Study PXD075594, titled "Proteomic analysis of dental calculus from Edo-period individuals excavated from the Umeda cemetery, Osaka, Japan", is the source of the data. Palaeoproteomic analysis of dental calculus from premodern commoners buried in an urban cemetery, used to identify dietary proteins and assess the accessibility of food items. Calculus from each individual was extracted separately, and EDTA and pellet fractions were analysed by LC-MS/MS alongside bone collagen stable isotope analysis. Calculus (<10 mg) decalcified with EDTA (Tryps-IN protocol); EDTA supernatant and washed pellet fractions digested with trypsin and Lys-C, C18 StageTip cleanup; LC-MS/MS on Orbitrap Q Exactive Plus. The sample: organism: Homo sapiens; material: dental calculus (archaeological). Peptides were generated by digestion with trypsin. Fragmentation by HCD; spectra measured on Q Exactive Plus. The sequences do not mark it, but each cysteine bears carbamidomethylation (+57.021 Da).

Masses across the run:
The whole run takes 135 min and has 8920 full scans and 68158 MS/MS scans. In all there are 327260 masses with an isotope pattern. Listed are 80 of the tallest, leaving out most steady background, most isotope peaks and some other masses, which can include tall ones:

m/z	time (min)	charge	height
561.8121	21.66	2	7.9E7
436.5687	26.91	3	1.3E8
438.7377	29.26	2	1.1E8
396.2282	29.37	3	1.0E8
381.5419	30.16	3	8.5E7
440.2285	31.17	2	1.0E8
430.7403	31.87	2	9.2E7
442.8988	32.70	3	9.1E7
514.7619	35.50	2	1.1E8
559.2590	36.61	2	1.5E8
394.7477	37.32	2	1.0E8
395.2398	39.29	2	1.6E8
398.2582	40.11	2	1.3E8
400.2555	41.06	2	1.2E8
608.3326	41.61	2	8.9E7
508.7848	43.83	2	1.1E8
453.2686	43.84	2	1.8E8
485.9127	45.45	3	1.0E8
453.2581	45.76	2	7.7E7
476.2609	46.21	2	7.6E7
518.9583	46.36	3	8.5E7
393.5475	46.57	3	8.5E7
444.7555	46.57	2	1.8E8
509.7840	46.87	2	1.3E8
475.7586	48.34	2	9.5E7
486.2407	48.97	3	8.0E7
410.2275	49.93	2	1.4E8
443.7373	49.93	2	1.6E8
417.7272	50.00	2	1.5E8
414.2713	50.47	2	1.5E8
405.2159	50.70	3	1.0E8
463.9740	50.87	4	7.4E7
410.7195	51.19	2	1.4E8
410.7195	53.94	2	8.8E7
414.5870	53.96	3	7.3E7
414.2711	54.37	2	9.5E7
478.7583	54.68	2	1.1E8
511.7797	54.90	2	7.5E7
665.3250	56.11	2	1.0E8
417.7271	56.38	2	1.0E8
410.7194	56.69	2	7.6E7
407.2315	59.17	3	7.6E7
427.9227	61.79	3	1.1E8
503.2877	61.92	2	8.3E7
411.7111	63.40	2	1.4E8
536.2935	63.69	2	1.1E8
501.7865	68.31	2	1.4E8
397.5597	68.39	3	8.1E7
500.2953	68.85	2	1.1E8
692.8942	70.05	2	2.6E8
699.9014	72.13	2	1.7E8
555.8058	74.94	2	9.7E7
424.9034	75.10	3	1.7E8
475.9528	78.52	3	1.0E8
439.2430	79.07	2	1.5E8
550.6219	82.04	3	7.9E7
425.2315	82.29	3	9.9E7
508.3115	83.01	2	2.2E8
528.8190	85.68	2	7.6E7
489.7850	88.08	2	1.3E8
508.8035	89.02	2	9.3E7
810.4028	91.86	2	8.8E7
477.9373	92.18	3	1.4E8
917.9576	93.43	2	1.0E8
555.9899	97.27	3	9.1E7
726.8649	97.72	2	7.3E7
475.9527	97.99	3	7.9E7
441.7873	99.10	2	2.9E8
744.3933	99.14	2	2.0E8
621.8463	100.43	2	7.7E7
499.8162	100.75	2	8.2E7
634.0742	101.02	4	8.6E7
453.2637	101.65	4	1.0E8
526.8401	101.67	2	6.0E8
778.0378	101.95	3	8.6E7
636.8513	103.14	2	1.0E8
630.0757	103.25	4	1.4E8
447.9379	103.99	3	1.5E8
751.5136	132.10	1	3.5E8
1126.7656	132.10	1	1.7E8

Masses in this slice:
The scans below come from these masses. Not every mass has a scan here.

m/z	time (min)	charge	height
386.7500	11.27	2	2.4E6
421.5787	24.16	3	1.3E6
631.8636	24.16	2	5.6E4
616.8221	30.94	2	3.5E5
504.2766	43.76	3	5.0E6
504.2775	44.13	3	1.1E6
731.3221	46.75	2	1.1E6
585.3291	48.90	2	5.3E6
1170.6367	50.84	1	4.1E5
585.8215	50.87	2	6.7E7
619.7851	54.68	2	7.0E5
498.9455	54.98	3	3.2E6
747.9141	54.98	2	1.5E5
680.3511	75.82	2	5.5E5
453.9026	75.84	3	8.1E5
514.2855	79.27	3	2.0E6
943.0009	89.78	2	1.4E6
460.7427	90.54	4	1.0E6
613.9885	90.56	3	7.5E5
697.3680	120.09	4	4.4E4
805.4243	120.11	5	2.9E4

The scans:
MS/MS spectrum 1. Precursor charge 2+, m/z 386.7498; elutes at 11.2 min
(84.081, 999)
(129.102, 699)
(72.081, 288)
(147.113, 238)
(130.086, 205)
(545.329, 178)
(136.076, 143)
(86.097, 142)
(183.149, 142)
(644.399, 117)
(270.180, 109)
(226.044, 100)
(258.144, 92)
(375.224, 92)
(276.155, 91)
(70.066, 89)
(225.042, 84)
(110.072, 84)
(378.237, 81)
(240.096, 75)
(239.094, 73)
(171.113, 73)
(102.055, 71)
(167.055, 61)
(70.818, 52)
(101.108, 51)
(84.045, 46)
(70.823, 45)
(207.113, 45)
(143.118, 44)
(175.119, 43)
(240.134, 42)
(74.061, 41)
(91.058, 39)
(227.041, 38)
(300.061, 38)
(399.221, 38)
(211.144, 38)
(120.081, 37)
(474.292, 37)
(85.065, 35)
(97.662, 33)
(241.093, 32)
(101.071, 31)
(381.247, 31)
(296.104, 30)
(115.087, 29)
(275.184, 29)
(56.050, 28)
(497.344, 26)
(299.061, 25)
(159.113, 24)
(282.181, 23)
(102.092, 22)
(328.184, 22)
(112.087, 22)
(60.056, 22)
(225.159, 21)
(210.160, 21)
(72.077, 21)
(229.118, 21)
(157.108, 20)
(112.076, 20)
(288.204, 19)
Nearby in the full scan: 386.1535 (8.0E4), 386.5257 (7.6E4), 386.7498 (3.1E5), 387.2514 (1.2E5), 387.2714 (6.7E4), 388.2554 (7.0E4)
Rank 1: KVAVVEK
Estimated probability: 99%
Identified fragments:
- immonium V, 72.081
- immonium E-H2O, 84.045
- immonium K-NH3, 84.081
- a1, 101.108
- immonium E, 102.055
- y1-H2O, 129.102
- y1-NH3, 130.086
- y1, 147.113
- b2-H2O, 210.160
- b2-NH3, 211.144
- y2-H2O, 258.144
- int(VAV), 270.180
- y2, 276.155
- b3-NH3, 282.181
- int(VVE), 328.184
- y3, 375.224
- p-NH3 2+, 378.237
- b4-NH3, 381.247
- int(AVVE), 399.221
- y4, 474.292
- b5, 497.344
- y5, 545.329
- y6, 644.399

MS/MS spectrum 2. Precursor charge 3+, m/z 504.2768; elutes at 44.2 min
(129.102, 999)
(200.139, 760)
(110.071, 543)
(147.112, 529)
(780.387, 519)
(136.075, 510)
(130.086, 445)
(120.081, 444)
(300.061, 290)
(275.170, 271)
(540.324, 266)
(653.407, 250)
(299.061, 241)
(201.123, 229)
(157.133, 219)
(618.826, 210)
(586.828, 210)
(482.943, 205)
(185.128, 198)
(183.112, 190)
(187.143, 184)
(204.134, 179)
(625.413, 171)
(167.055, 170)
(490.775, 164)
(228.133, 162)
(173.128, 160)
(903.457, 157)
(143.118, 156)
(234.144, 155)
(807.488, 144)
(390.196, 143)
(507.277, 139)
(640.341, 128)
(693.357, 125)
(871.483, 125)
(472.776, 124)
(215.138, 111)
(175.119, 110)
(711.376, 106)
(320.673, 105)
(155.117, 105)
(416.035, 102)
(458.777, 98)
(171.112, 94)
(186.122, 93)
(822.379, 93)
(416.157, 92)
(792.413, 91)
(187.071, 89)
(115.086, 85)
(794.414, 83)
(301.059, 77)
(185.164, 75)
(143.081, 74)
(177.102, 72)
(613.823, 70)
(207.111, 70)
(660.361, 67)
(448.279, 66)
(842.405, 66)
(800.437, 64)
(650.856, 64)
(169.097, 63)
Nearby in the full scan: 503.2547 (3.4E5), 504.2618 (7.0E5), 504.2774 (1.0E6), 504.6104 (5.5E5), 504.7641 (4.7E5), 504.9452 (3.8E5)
Rank 1: VRNIGIM(ox)AHIDAGK
Estimated probability: 99%
Identified fragments:
- immonium H, 110.071
- b2-NH3 2+, 120.081
- y1-H2O, 129.102
- y1-NH3, 130.086
- y1, 147.112
- b3-NH3 2+, 177.102
- y2-H2O, 186.122
- y2, 204.134
- y3, 275.170
- y6 2+, 320.673
- y4, 390.196
- p-CH4SO 3+, 482.943
- b5, 540.324
- b11 2+, 618.826
- a6, 625.413
- y6, 640.341
- b6, 653.407
- y7, 711.376
- y8-CH4SO, 794.414
- b7, 800.437
- b8, 871.483

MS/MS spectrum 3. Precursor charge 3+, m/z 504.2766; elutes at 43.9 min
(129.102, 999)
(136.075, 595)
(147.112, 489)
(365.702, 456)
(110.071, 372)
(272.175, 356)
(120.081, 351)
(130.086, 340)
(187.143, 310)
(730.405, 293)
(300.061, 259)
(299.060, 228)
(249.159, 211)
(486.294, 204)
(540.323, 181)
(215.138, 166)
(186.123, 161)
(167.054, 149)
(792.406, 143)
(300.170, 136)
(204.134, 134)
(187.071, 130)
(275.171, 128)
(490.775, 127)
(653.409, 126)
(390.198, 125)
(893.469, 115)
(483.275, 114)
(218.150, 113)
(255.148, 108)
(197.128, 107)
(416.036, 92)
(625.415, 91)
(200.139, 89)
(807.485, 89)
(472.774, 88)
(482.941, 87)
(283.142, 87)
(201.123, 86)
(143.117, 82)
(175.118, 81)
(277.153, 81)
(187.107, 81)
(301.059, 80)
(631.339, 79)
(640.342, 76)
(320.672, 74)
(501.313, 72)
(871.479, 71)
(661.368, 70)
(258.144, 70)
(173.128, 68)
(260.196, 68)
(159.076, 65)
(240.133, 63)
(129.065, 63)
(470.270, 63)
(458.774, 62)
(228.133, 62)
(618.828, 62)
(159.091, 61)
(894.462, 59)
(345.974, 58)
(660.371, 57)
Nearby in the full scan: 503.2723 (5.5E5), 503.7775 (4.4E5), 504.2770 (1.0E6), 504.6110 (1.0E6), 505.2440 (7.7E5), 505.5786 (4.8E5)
The same precursor as scan 2 and at about the same time. The peaks in common include that scan's b8, b11 2+, y1, y2, y3, y4, y6 and y6 2+.
Rank 1: VRNIGIM(ox)AHIDAGK
Estimated probability: 99%
Identified fragments:
- immonium H, 110.071
- b2-NH3 2+, 120.081
- y1-H2O, 129.102
- y1-NH3, 130.086
- y1, 147.112
- y2-H2O, 186.123
- y2-NH3, 187.107
- y2, 204.134
- y3-NH3, 258.144
- y3, 275.171
- y6 2+, 320.672
- y4, 390.198
- p-CH4SO 3+, 482.941
- p-CH4SO 3+ M+1, 483.275
- b5, 540.323
- b11 2+, 618.828
- a6, 625.415
- y6, 640.342
- b6, 653.409
- b8-CH4SO, 807.485
- b8, 871.479

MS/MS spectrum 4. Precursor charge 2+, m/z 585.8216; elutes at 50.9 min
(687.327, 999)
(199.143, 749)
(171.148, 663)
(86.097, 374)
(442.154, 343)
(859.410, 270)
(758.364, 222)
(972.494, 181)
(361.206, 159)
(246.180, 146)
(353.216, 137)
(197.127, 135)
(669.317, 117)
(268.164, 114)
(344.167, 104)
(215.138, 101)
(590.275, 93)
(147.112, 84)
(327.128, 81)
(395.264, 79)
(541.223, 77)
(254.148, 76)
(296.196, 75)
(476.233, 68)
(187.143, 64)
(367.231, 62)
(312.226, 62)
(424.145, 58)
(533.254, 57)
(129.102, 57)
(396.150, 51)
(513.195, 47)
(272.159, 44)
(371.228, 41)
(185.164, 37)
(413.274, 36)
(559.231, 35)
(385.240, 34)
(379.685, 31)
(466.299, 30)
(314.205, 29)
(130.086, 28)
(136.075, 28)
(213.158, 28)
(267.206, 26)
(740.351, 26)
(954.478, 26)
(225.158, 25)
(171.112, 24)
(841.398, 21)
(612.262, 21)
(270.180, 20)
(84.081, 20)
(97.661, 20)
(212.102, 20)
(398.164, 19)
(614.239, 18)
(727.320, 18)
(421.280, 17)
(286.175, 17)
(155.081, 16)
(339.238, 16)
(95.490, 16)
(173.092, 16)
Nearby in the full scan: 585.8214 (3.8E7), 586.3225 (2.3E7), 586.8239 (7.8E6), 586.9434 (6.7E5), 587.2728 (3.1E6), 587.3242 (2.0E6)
Rank 1: VVITAPGGN(deam)DVK
Estimated probability: 99%
Identified fragments:
- immonium K-NH3, 84.081
- immonium L/I, 86.097
- y1-H2O, 129.102
- y1-NH3, 130.086
- y1, 147.112
- int(PG), 155.081
- a2, 171.148
- int(TA), 173.092
- int(VI-CO), 185.164
- int(IT-CO), 187.143
- int(IT-H2O), 197.127
- b2, 199.143
- int(PGG), 212.102
- int(VI), 213.158
- int(IT), 215.138
- y2, 246.180
- int(ITA-H2O), 268.164
- int(ITA), 286.175
- int(VIT-H2O), 296.196
- b3, 312.226
- int(VIT), 314.205
- int(PGGN(deam)), 327.128
- y7 2+, 344.167
- y3, 361.206
- y8 2+, 379.685
- int(VITA), 385.240
- b4-H2O, 395.264
- b4, 413.274
- int(PGGN(deam)D), 442.154
- b5-H2O, 466.299
- y4, 476.233
- y5, 533.254
- int(PGGN(deam)DV), 541.223
- y6, 590.275
- y7-H2O, 669.317
- y7, 687.327
- y8-H2O, 740.351
- y8, 758.364
- y9-H2O, 841.398
- y9, 859.410
- y10-H2O, 954.478
- y10, 972.494

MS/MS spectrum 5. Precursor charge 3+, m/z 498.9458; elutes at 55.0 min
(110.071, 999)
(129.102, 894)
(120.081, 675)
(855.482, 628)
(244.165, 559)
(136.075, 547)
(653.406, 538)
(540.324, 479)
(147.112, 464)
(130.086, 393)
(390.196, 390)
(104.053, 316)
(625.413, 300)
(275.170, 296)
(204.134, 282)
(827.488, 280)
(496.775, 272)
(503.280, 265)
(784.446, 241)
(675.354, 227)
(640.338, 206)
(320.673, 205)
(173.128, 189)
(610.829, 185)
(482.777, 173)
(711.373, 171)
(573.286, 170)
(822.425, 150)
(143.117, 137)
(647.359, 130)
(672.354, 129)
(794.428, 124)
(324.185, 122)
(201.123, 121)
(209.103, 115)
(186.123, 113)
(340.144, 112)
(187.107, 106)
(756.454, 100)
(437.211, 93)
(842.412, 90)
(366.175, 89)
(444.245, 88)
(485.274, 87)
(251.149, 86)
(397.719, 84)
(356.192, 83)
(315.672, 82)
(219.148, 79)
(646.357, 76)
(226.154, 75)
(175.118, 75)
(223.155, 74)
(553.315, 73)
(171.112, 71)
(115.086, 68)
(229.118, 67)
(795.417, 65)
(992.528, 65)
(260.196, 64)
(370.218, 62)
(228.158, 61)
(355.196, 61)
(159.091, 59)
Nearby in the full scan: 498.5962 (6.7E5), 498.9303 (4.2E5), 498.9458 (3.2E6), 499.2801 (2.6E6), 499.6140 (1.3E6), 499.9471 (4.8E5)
Relative to scan 3, the neutral mass is about 15.99 Da lighter. The peaks in common include scan 3's b5, b6, y1, y2, y3, y4, y6 and y6 2+. Shifted by that mass, divided by the ion's charge: scan 3's b8 to 855.482, b11 2+ to 610.829.
Rank 1: VRNIGIMAHIDAGK
Estimated probability: 99%
Identified fragments:
- immonium M, 104.053
- immonium H, 110.071
- b2-NH3 2+, 120.081
- y1-H2O, 129.102
- y1-NH3, 130.086
- int(IG-CO), 143.117
- y1, 147.112
- int(IG), 171.112
- y2-H2O, 186.123
- y2-NH3, 187.107
- int(ID-CO), 201.123
- y2, 204.134
- int(AH), 209.103
- int(HI-CO), 223.155
- int(ID), 229.118
- int(HI), 251.149
- y3, 275.170
- y6 2+, 320.673
- int(MAH), 340.144
- y7 2+, 356.192
- int(HID), 366.175
- b3, 370.218
- y4, 390.196
- int(AHID), 437.211
- y5-H2O, 485.274
- b9 2+, 496.775
- y5, 503.280
- b5, 540.324
- b10 2+, 553.315
- b11 2+, 610.829
- a6, 625.413
- y6, 640.338
- b6, 653.406
- y7, 711.373
- a7, 756.454
- b7, 784.446
- a8, 827.488
- y8, 842.412
- b8, 855.482

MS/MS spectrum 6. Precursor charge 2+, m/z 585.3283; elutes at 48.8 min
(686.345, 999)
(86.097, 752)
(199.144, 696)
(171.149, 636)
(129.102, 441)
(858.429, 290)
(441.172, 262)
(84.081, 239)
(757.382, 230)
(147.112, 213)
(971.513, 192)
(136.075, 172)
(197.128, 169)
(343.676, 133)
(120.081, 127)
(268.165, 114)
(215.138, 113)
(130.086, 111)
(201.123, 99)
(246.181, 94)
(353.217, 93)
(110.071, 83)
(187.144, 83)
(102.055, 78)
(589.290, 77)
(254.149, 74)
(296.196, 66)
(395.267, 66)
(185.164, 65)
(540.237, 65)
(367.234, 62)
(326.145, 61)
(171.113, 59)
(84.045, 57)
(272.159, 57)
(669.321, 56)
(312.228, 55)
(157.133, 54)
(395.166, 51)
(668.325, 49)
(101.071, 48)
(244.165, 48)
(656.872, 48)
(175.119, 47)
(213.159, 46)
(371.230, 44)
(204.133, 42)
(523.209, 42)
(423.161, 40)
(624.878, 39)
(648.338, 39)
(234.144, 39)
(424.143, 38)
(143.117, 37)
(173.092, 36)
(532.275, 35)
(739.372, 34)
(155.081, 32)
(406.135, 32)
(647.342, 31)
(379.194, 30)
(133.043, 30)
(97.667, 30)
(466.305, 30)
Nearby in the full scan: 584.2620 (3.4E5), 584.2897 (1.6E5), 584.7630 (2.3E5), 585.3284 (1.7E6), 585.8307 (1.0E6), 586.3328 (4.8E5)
Compared with scan 4, the neutral mass is about 0.99 Da lighter. Shared peaks include scan 4's b2, b3, y1 and y2. Shifted by that mass, divided by the ion's charge: scan 4's y5 to 532.275, y6 to 589.290, y7 to 686.345, y7 2+ to 343.676, y8 to 757.382.
Rank 1: VVITAPGGNDVK
Estimated probability: 99%
Identified fragments:
- immonium K-NH3, 84.081
- immonium L/I, 86.097
- y1-H2O, 129.102
- y1-NH3, 130.086
- y1, 147.112
- int(PG), 155.081
- a2, 171.149
- int(TA), 173.092
- int(VI-CO), 185.164
- int(IT-CO), 187.144
- int(IT-H2O), 197.128
- b2, 199.144
- int(VI), 213.159
- int(IT), 215.138
- y2, 246.181
- b3, 312.228
- int(PGGN), 326.145
- y7 2+, 343.676
- y8 2+, 379.194
- b4-H2O, 395.267
- int(PGGND), 441.172
- b5-H2O, 466.305
- y5, 532.275
- int(PGGNDV), 540.237
- y6, 589.290
- y7-NH3, 669.321
- y7, 686.345
- y8-H2O, 739.372
- y8, 757.382
- y9, 858.429
- y10, 971.513

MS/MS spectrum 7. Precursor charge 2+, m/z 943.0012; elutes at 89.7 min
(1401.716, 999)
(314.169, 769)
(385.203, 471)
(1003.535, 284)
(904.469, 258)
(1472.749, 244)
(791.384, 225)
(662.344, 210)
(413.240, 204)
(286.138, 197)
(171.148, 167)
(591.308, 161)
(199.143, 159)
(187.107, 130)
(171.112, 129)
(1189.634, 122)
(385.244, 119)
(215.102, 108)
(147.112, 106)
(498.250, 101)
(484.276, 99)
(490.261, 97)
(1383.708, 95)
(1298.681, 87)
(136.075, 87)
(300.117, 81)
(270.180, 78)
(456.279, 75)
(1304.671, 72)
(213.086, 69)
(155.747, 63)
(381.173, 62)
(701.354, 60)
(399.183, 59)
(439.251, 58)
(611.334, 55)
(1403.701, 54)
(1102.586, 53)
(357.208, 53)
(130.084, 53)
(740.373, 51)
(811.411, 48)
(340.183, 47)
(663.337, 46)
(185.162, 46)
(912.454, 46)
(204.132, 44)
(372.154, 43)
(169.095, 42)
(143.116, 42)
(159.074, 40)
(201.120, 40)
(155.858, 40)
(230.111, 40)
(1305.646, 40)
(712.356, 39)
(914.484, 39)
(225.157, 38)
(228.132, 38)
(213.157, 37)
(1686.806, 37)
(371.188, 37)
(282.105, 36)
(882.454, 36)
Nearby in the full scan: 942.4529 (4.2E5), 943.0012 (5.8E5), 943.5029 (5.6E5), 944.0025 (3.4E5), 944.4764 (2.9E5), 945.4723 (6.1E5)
Rank 1: VVDVAPDSVVIEATGTQGK
Estimated probability: 99%
Identified fragments:
- y1-NH3, 130.084
- int(VA-CO), 143.116
- y1, 147.112
- int(TG), 159.074
- int(AP), 169.095
- int(VA), 171.112
- a2, 171.148
- int(VI-CO), 185.162
- y2-NH3, 187.107
- b2, 199.143
- y2, 204.132
- int(PD), 213.086
- int(VI), 213.157
- int(VD), 215.102
- int(TQ), 230.111
- int(PDS-H2O), 282.105
- int(DVA), 286.138
- int(PDS), 300.117
- b3, 314.169
- int(VDVA), 385.203
- a4, 385.244
- int(PDSV), 399.183
- b4, 413.240
- a5, 456.279
- b5, 484.276
- y5, 490.261
- int(PDSVV), 498.250
- y6, 591.308
- int(PDSVVI), 611.334
- y7, 662.344
- y14 2+, 701.354
- y8, 791.384
- b9, 882.454
- y9, 904.469
- y10, 1003.535
- y12, 1189.634
- y13, 1304.671
- y14-H2O, 1383.708
- y14, 1401.716
- y15, 1472.749

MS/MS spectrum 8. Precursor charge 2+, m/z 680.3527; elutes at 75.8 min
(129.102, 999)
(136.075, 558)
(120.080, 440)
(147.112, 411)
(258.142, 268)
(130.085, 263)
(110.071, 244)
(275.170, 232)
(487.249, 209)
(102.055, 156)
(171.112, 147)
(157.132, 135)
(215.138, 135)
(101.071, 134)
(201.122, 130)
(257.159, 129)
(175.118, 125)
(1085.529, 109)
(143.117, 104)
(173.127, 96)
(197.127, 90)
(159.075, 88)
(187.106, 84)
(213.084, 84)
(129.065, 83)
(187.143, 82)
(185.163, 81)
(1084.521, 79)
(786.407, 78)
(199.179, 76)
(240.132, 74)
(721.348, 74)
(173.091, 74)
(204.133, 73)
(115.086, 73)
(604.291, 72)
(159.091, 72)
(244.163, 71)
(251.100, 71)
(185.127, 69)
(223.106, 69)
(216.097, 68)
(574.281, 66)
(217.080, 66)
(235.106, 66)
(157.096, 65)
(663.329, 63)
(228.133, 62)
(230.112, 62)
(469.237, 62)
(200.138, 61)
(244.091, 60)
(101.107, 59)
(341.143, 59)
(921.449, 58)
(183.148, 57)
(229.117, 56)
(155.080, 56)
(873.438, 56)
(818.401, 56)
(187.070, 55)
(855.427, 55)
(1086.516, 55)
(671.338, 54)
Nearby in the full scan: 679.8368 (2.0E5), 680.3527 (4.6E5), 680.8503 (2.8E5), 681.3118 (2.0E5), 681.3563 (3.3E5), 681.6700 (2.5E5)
Rank 1: KFYSLFSPN(deam)QK
Estimated probability: 99%
Identified fragments:
- immonium Q, 101.071
- a1, 101.107
- immonium F, 120.080
- y1-H2O, 129.102
- y1-NH3, 130.085
- immonium Y, 136.075
- y1, 147.112
- y2-H2O, 257.159
- y2-NH3, 258.142
- y2, 275.170
- int(PN(deam)Q), 341.143
- y4-H2O, 469.237
- y4, 487.249
- y5, 574.281
- p-H2O 2+, 671.338
- y6, 721.348
- b6, 786.407
- b7-H2O, 855.427
- b7, 873.438
- y8, 921.449
- y9, 1084.521
- b9, 1085.529

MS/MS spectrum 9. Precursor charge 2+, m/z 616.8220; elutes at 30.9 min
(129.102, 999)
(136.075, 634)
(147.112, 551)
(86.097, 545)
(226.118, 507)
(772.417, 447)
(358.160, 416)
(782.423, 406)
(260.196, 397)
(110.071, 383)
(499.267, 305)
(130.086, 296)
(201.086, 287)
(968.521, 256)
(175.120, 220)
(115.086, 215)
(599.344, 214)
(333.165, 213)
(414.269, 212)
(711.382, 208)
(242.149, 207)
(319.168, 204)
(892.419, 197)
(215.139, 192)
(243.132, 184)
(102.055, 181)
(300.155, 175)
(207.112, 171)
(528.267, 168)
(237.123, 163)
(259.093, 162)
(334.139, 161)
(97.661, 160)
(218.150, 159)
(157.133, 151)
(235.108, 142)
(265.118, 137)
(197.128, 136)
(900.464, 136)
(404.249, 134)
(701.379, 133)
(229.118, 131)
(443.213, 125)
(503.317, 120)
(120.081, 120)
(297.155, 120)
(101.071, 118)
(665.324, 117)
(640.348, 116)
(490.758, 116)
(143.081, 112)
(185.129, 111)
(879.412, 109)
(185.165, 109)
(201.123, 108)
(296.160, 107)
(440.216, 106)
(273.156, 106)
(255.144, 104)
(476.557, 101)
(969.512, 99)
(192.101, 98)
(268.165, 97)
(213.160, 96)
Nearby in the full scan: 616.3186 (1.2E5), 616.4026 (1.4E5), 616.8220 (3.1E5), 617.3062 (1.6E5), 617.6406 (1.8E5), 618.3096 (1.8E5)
Rank 1: YAPQAASEPVAK isolated at M+1
Estimated probability: 90%
Identified fragments:
- immonium Q, 101.071
- immonium E, 102.055
- y1-H2O, 129.102
- y1-NH3, 130.086
- immonium Y, 136.075
- y1, 147.112
- y2-NH3, 201.123
- a2, 207.112
- y2, 218.150
- b2, 235.108
- int(PVA), 268.165
- int(APQ), 297.155
- y4, 414.269
- y10-NH3 2+, 490.758
- y10 2+, 499.267
- y7, 701.379
- y8, 772.417
Likely interfering peptide: YTSVAAQVTHR (2+, m/z 616.82): y1 175.120, b2 265.118, y5 640.348, y6 711.382, y7 782.423, y9 968.521

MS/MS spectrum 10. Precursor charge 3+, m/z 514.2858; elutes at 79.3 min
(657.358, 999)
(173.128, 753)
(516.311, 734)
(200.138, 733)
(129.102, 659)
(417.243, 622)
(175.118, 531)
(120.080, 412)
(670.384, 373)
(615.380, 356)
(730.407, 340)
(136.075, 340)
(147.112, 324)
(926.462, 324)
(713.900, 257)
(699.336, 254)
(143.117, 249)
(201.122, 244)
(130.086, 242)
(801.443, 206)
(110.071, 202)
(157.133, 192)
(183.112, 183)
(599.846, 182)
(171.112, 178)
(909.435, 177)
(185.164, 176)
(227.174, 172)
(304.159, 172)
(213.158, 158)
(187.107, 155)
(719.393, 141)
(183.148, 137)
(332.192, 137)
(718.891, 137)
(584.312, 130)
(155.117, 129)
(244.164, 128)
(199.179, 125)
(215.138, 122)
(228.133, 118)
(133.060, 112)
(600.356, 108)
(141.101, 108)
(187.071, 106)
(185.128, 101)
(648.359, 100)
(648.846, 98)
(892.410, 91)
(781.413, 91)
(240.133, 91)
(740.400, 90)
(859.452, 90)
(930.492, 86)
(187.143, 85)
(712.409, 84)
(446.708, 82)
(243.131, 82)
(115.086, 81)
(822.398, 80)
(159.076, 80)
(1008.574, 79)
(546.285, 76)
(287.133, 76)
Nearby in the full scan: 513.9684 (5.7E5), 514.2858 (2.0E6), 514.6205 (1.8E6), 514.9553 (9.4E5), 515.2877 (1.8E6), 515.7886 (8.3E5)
Rank 1: NLDRAGIADVVIER
Estimated probability: 99%
Identified fragments:
- int(GI-CO), 143.117
- int(IA-CO), 157.133
- int(AD-CO), 159.076
- int(GI), 171.112
- y1, 175.118
- int(IA), 185.128
- int(VI-CO), 185.164
- int(AD), 187.071
- a2, 200.138
- int(VI), 213.158
- int(IE-CO), 215.138
- b2, 228.133
- int(IE), 243.131
- y2-NH3, 287.133
- y2, 304.159
- y3, 417.243
- y4, 516.311
- y11 2+, 599.846
- y5, 615.380
- y12-H2O 2+, 648.359
- y12-NH3 2+, 648.846
- y12 2+, 657.358
- a7, 712.409
- y13 2+, 713.900
- y6, 730.407
- b7, 740.400
- y7, 801.443
- b9-NH3, 909.435
- b9, 926.462

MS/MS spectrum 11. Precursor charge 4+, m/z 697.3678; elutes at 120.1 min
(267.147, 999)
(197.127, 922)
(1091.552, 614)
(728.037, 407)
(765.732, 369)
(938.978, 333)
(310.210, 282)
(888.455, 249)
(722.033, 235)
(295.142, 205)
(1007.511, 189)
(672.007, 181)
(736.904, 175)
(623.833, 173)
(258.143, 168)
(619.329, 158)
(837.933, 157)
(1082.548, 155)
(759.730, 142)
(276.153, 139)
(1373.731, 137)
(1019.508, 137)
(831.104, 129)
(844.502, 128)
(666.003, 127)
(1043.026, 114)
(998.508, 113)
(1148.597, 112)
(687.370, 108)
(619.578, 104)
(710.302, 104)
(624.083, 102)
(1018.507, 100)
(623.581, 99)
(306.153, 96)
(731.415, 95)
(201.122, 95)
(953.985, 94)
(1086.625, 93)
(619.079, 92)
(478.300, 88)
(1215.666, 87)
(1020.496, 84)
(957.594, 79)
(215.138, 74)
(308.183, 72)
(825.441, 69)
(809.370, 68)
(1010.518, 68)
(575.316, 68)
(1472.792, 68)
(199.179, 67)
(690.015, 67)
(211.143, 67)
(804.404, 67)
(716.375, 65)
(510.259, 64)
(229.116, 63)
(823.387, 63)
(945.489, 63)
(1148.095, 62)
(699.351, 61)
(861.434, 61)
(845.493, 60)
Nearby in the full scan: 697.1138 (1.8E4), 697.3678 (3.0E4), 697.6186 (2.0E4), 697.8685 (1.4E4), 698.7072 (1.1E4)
Rank 1: FFPVLPAHTTSDVGTEELLRWIEK isolated at M+1
Estimated probability: 99%
Identified fragments:
- int(PV), 197.127
- int(LP), 211.143
- y2-H2O, 258.143
- a2, 267.147
- y2, 276.153
- b2, 295.142
- int(PAH), 306.153
- int(PVL), 310.210
- int(PVLPA), 478.300
- y4, 575.316
- y22 4+, 623.581
- y22 4+ M+1, 623.833
- y22 4+ M+2, 624.083
- y17 3+, 672.007
- y11 2+, 687.370
- y19 3+, 728.037
- y5, 731.415
- y12 2+, 736.904
- y20 3+, 765.732
- y22 3+, 831.104
- y14 2+, 837.933
- y6, 844.502
- y15 2+, 888.455
- y16 2+, 938.978
- y17-H2O 2+, 998.508
- y17 2+, 1007.511
- y18 2+, 1043.026
- y19-H2O 2+, 1082.548
- y8, 1086.625
- y19 2+, 1091.552
- y20 2+, 1148.095
- y20 2+ M+1, 1148.597
- y9, 1215.666
- y11, 1373.731
- y12, 1472.792

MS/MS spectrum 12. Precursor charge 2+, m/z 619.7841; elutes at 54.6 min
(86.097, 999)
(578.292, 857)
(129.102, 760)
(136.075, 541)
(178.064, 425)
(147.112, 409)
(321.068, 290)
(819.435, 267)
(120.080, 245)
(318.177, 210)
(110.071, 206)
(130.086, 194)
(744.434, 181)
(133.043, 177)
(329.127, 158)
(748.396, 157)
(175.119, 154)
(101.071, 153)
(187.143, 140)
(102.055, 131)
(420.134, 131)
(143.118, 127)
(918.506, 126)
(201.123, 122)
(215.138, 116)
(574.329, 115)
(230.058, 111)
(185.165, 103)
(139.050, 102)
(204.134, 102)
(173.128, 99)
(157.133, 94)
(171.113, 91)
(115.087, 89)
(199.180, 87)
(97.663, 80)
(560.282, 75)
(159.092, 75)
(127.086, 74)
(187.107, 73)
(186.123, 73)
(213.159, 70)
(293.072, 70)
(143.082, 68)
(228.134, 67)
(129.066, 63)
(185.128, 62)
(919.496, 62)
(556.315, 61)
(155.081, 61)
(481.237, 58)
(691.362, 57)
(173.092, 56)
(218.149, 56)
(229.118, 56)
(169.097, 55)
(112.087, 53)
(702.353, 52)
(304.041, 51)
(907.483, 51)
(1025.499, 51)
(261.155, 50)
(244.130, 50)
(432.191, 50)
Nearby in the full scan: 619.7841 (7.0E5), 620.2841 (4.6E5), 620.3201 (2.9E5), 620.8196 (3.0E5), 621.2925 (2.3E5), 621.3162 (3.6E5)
Rank 1: CCVAGIPYGGGK
Estimated probability: 99%
Identified fragments:
- immonium L/I, 86.097
- int(AG-CO), 101.071
- int(AG), 129.066
- y1-H2O, 129.102
- y1-NH3, 130.086
- a1, 133.043
- immonium Y, 136.075
- int(VA-CO), 143.118
- y1, 147.112
- int(VA), 171.113
- y2-H2O, 186.123
- y2-NH3, 187.107
- y2, 204.134
- int(VAG), 228.134
- y3-NH3, 244.130
- y3, 261.155
- a2, 293.072
- y4, 318.177
- b2, 321.068
- b3, 420.134
- y5, 481.237
- y6, 578.292
- y8, 748.396
- y9, 819.435
- y10, 918.506

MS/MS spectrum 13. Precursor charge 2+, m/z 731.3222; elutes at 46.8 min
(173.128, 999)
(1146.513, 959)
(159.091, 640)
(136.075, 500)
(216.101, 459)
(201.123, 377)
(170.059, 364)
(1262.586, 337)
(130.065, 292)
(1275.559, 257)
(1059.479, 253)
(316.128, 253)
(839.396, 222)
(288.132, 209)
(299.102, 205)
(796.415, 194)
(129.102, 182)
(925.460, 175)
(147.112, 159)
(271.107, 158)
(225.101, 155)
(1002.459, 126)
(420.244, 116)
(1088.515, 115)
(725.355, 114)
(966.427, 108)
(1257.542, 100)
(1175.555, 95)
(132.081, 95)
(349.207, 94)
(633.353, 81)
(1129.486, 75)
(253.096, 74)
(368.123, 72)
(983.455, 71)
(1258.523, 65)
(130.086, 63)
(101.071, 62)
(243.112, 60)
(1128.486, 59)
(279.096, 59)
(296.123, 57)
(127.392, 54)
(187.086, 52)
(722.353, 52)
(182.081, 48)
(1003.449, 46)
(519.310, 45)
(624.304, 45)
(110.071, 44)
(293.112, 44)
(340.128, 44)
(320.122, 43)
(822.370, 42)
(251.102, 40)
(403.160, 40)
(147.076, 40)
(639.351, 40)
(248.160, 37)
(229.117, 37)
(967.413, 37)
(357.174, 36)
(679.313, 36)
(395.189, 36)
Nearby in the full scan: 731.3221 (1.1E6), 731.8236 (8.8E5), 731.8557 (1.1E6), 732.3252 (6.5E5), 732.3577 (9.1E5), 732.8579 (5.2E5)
Rank 1: WESGYNTRATNY
Estimated probability: 99%
Identified fragments:
- immonium Y, 136.075
- immonium W, 159.091
- y1, 182.081
- y2-NH3, 279.096
- a2, 288.132
- y2, 296.123
- b2, 316.128
- b3, 403.160
- y5, 624.304
- y6, 725.355
- y7-NH3, 822.370
- y7, 839.396
- y8, 1002.459
- y9, 1059.479
- y10-NH3, 1129.486
- y10, 1146.513
- y11-H2O, 1257.542
- y11-NH3, 1258.523
- y11, 1275.559

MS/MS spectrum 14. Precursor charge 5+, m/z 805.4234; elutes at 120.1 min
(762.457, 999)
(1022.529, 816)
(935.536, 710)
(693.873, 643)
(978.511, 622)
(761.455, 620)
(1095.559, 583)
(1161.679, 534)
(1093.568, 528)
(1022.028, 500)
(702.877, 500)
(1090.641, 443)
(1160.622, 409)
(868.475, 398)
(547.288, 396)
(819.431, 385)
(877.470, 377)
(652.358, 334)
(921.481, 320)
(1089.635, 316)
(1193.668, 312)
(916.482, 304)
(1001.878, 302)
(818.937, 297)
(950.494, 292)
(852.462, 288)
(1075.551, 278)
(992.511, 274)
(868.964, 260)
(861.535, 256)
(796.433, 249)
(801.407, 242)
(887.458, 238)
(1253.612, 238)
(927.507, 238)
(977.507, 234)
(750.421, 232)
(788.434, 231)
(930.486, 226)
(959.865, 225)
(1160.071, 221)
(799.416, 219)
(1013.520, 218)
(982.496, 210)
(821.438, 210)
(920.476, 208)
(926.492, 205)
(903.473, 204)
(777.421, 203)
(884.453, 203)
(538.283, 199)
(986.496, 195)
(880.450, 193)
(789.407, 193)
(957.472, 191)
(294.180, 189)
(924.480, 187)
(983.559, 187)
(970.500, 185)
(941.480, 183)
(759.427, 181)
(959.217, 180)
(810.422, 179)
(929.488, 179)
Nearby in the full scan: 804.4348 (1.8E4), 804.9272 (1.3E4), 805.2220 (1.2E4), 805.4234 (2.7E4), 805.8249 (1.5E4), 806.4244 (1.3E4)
Rank 1: IGRTHLQDATPLTLGQEFSGYVSQLDHGLGRLNDALK isolated at M+2
Estimated probability: 90%
Identified fragments:
- b10-H2O 2+, 538.283
- b10 2+, 547.288
- b12 2+, 652.358
- b13-H2O 2+, 693.873
- b13 2+, 702.877
- b14-H2O 2+, 750.421
- b14 2+, 759.427
- p-H2O 5+, 801.407
- y15-NH3 2+, 810.422
- y15 2+, 818.937
- y16 2+, 868.475
- b8-H2O, 903.473
- b17 2+, 916.482
- b8, 921.481
- y17-NH3 2+, 941.480
- y18 2+, 978.511
- b9, 992.511
- y19-NH3 2+, 1013.520
- y19 2+, 1022.028
- y19 2+ M+1, 1022.529
- b10-H2O, 1075.551
- b10, 1093.568
- y20 2+, 1095.559
- y21 2+, 1160.071
- y11, 1193.668

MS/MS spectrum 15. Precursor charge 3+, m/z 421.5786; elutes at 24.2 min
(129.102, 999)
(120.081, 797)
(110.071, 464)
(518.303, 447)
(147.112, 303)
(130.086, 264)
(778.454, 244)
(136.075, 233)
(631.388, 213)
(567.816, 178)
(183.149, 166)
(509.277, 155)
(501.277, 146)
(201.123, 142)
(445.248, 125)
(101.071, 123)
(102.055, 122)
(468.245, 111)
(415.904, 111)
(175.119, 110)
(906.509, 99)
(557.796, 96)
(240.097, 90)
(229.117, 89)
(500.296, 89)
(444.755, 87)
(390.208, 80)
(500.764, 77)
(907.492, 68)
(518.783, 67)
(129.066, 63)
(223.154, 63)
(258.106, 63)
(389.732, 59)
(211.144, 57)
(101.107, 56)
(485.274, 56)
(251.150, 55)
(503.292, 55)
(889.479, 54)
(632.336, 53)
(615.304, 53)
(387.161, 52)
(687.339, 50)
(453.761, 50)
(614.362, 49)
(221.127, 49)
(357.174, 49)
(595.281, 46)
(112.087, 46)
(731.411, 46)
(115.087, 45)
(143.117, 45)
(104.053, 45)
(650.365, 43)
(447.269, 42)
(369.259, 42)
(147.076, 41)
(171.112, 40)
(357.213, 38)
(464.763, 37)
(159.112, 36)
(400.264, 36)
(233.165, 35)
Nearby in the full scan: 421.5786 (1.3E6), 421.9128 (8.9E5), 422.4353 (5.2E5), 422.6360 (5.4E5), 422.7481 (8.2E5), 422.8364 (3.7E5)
Rank 1: KVEQFIARGSK
Estimated probability: 99%
Identified fragments:
- immonium Q, 101.071
- a1, 101.107
- immonium E, 102.055
- immonium R-NH3, 112.087
- immonium F, 120.081
- y1-H2O, 129.102
- y1-NH3, 130.086
- y1, 147.112
- int(VE-CO), 201.123
- b2-NH3, 211.144
- int(VE), 229.117
- int(EQ-H2O), 240.097
- int(EQ), 258.106
- int(VEQ), 357.174
- b3, 357.213
- y7 2+, 389.732
- p-NH3 3+, 415.904
- y8-H2O 2+, 444.755
- y8-NH3 2+, 445.248
- y4, 447.269
- y8 2+, 453.761
- b4-NH3, 468.245
- b4, 485.274
- y5-H2O, 500.296
- y5-NH3, 501.277
- y9-H2O 2+, 509.277
- y5, 518.303
- y10 2+, 567.816
- y6-NH3, 614.362
- y6, 631.388
- b5, 632.336
- y7, 778.454
- y8-NH3, 889.479
- y8, 906.509

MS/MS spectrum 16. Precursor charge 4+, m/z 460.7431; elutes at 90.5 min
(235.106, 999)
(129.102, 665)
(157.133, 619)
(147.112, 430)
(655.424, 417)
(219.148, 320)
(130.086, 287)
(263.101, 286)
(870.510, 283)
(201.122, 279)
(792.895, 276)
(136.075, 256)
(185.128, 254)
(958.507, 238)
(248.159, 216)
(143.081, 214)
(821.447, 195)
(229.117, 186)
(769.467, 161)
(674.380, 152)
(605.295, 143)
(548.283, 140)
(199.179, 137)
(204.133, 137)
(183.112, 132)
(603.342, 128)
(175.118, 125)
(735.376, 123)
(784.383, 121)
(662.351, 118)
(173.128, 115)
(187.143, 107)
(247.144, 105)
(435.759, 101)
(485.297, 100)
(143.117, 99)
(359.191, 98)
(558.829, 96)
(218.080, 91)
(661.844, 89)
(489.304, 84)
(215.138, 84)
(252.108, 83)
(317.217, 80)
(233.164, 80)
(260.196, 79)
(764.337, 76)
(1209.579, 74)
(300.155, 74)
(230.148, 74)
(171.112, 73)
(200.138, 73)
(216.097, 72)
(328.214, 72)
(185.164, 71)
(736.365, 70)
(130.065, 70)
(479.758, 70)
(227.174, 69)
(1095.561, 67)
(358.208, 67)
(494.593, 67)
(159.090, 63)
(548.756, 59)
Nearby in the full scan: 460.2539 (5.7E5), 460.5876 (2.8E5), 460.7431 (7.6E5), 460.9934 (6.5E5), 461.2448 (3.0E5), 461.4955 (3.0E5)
Rank 1: AAIDFLNHHFANLQTK
Estimated probability: 99%
Identified fragments:
- y1-H2O, 129.102
- y1-NH3, 130.086
- b2, 143.081
- y1, 147.112
- y2-H2O, 230.148
- y2, 248.159
- int(AID), 300.155
- y3-H2O, 358.208
- y3-NH3, 359.191
- y8 2+, 479.758
- y4, 489.304
- y9 2+, 548.283
- y5, 603.342
- y11 2+, 661.844
- y11 2+ M+1, 662.351
- y6, 674.380
- y12 2+, 735.376
- y13-NH3 2+, 784.383
- y13 2+, 792.895
- y7, 821.447
- y8, 958.507
- y9, 1095.561

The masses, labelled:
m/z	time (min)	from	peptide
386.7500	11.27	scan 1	KVAVVEK
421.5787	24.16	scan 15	KVEQFIARGSK
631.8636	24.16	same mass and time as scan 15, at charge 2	KVEQFIARGSK
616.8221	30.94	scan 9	YAPQAASEPVAK isolated at M+1
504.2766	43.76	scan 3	VRNIGIM(ox)AHIDAGK
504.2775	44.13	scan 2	VRNIGIM(ox)AHIDAGK
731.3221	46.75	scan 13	WESGYNTRATNY
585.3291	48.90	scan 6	VVITAPGGNDVK
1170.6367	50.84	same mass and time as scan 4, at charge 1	VVITAPGGN(deam)DVK
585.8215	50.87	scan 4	VVITAPGGN(deam)DVK
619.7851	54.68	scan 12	CCVAGIPYGGGK
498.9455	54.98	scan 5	VRNIGIMAHIDAGK
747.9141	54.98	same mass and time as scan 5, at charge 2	VRNIGIMAHIDAGK
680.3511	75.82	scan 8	KFYSLFSPN(deam)QK
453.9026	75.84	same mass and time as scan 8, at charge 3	KFYSLFSPN(deam)QK
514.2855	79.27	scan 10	NLDRAGIADVVIER
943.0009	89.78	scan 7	VVDVAPDSVVIEATGTQGK
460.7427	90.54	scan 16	AAIDFLNHHFANLQTK
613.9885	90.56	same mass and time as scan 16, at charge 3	AAIDFLNHHFANLQTK
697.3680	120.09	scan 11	FFPVLPAHTTSDVGTEELLRWIEK isolated at M+1
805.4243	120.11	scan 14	IGRTHLQDATPLTLGQEFSGYVSQLDHGLGRLNDALK isolated at M+2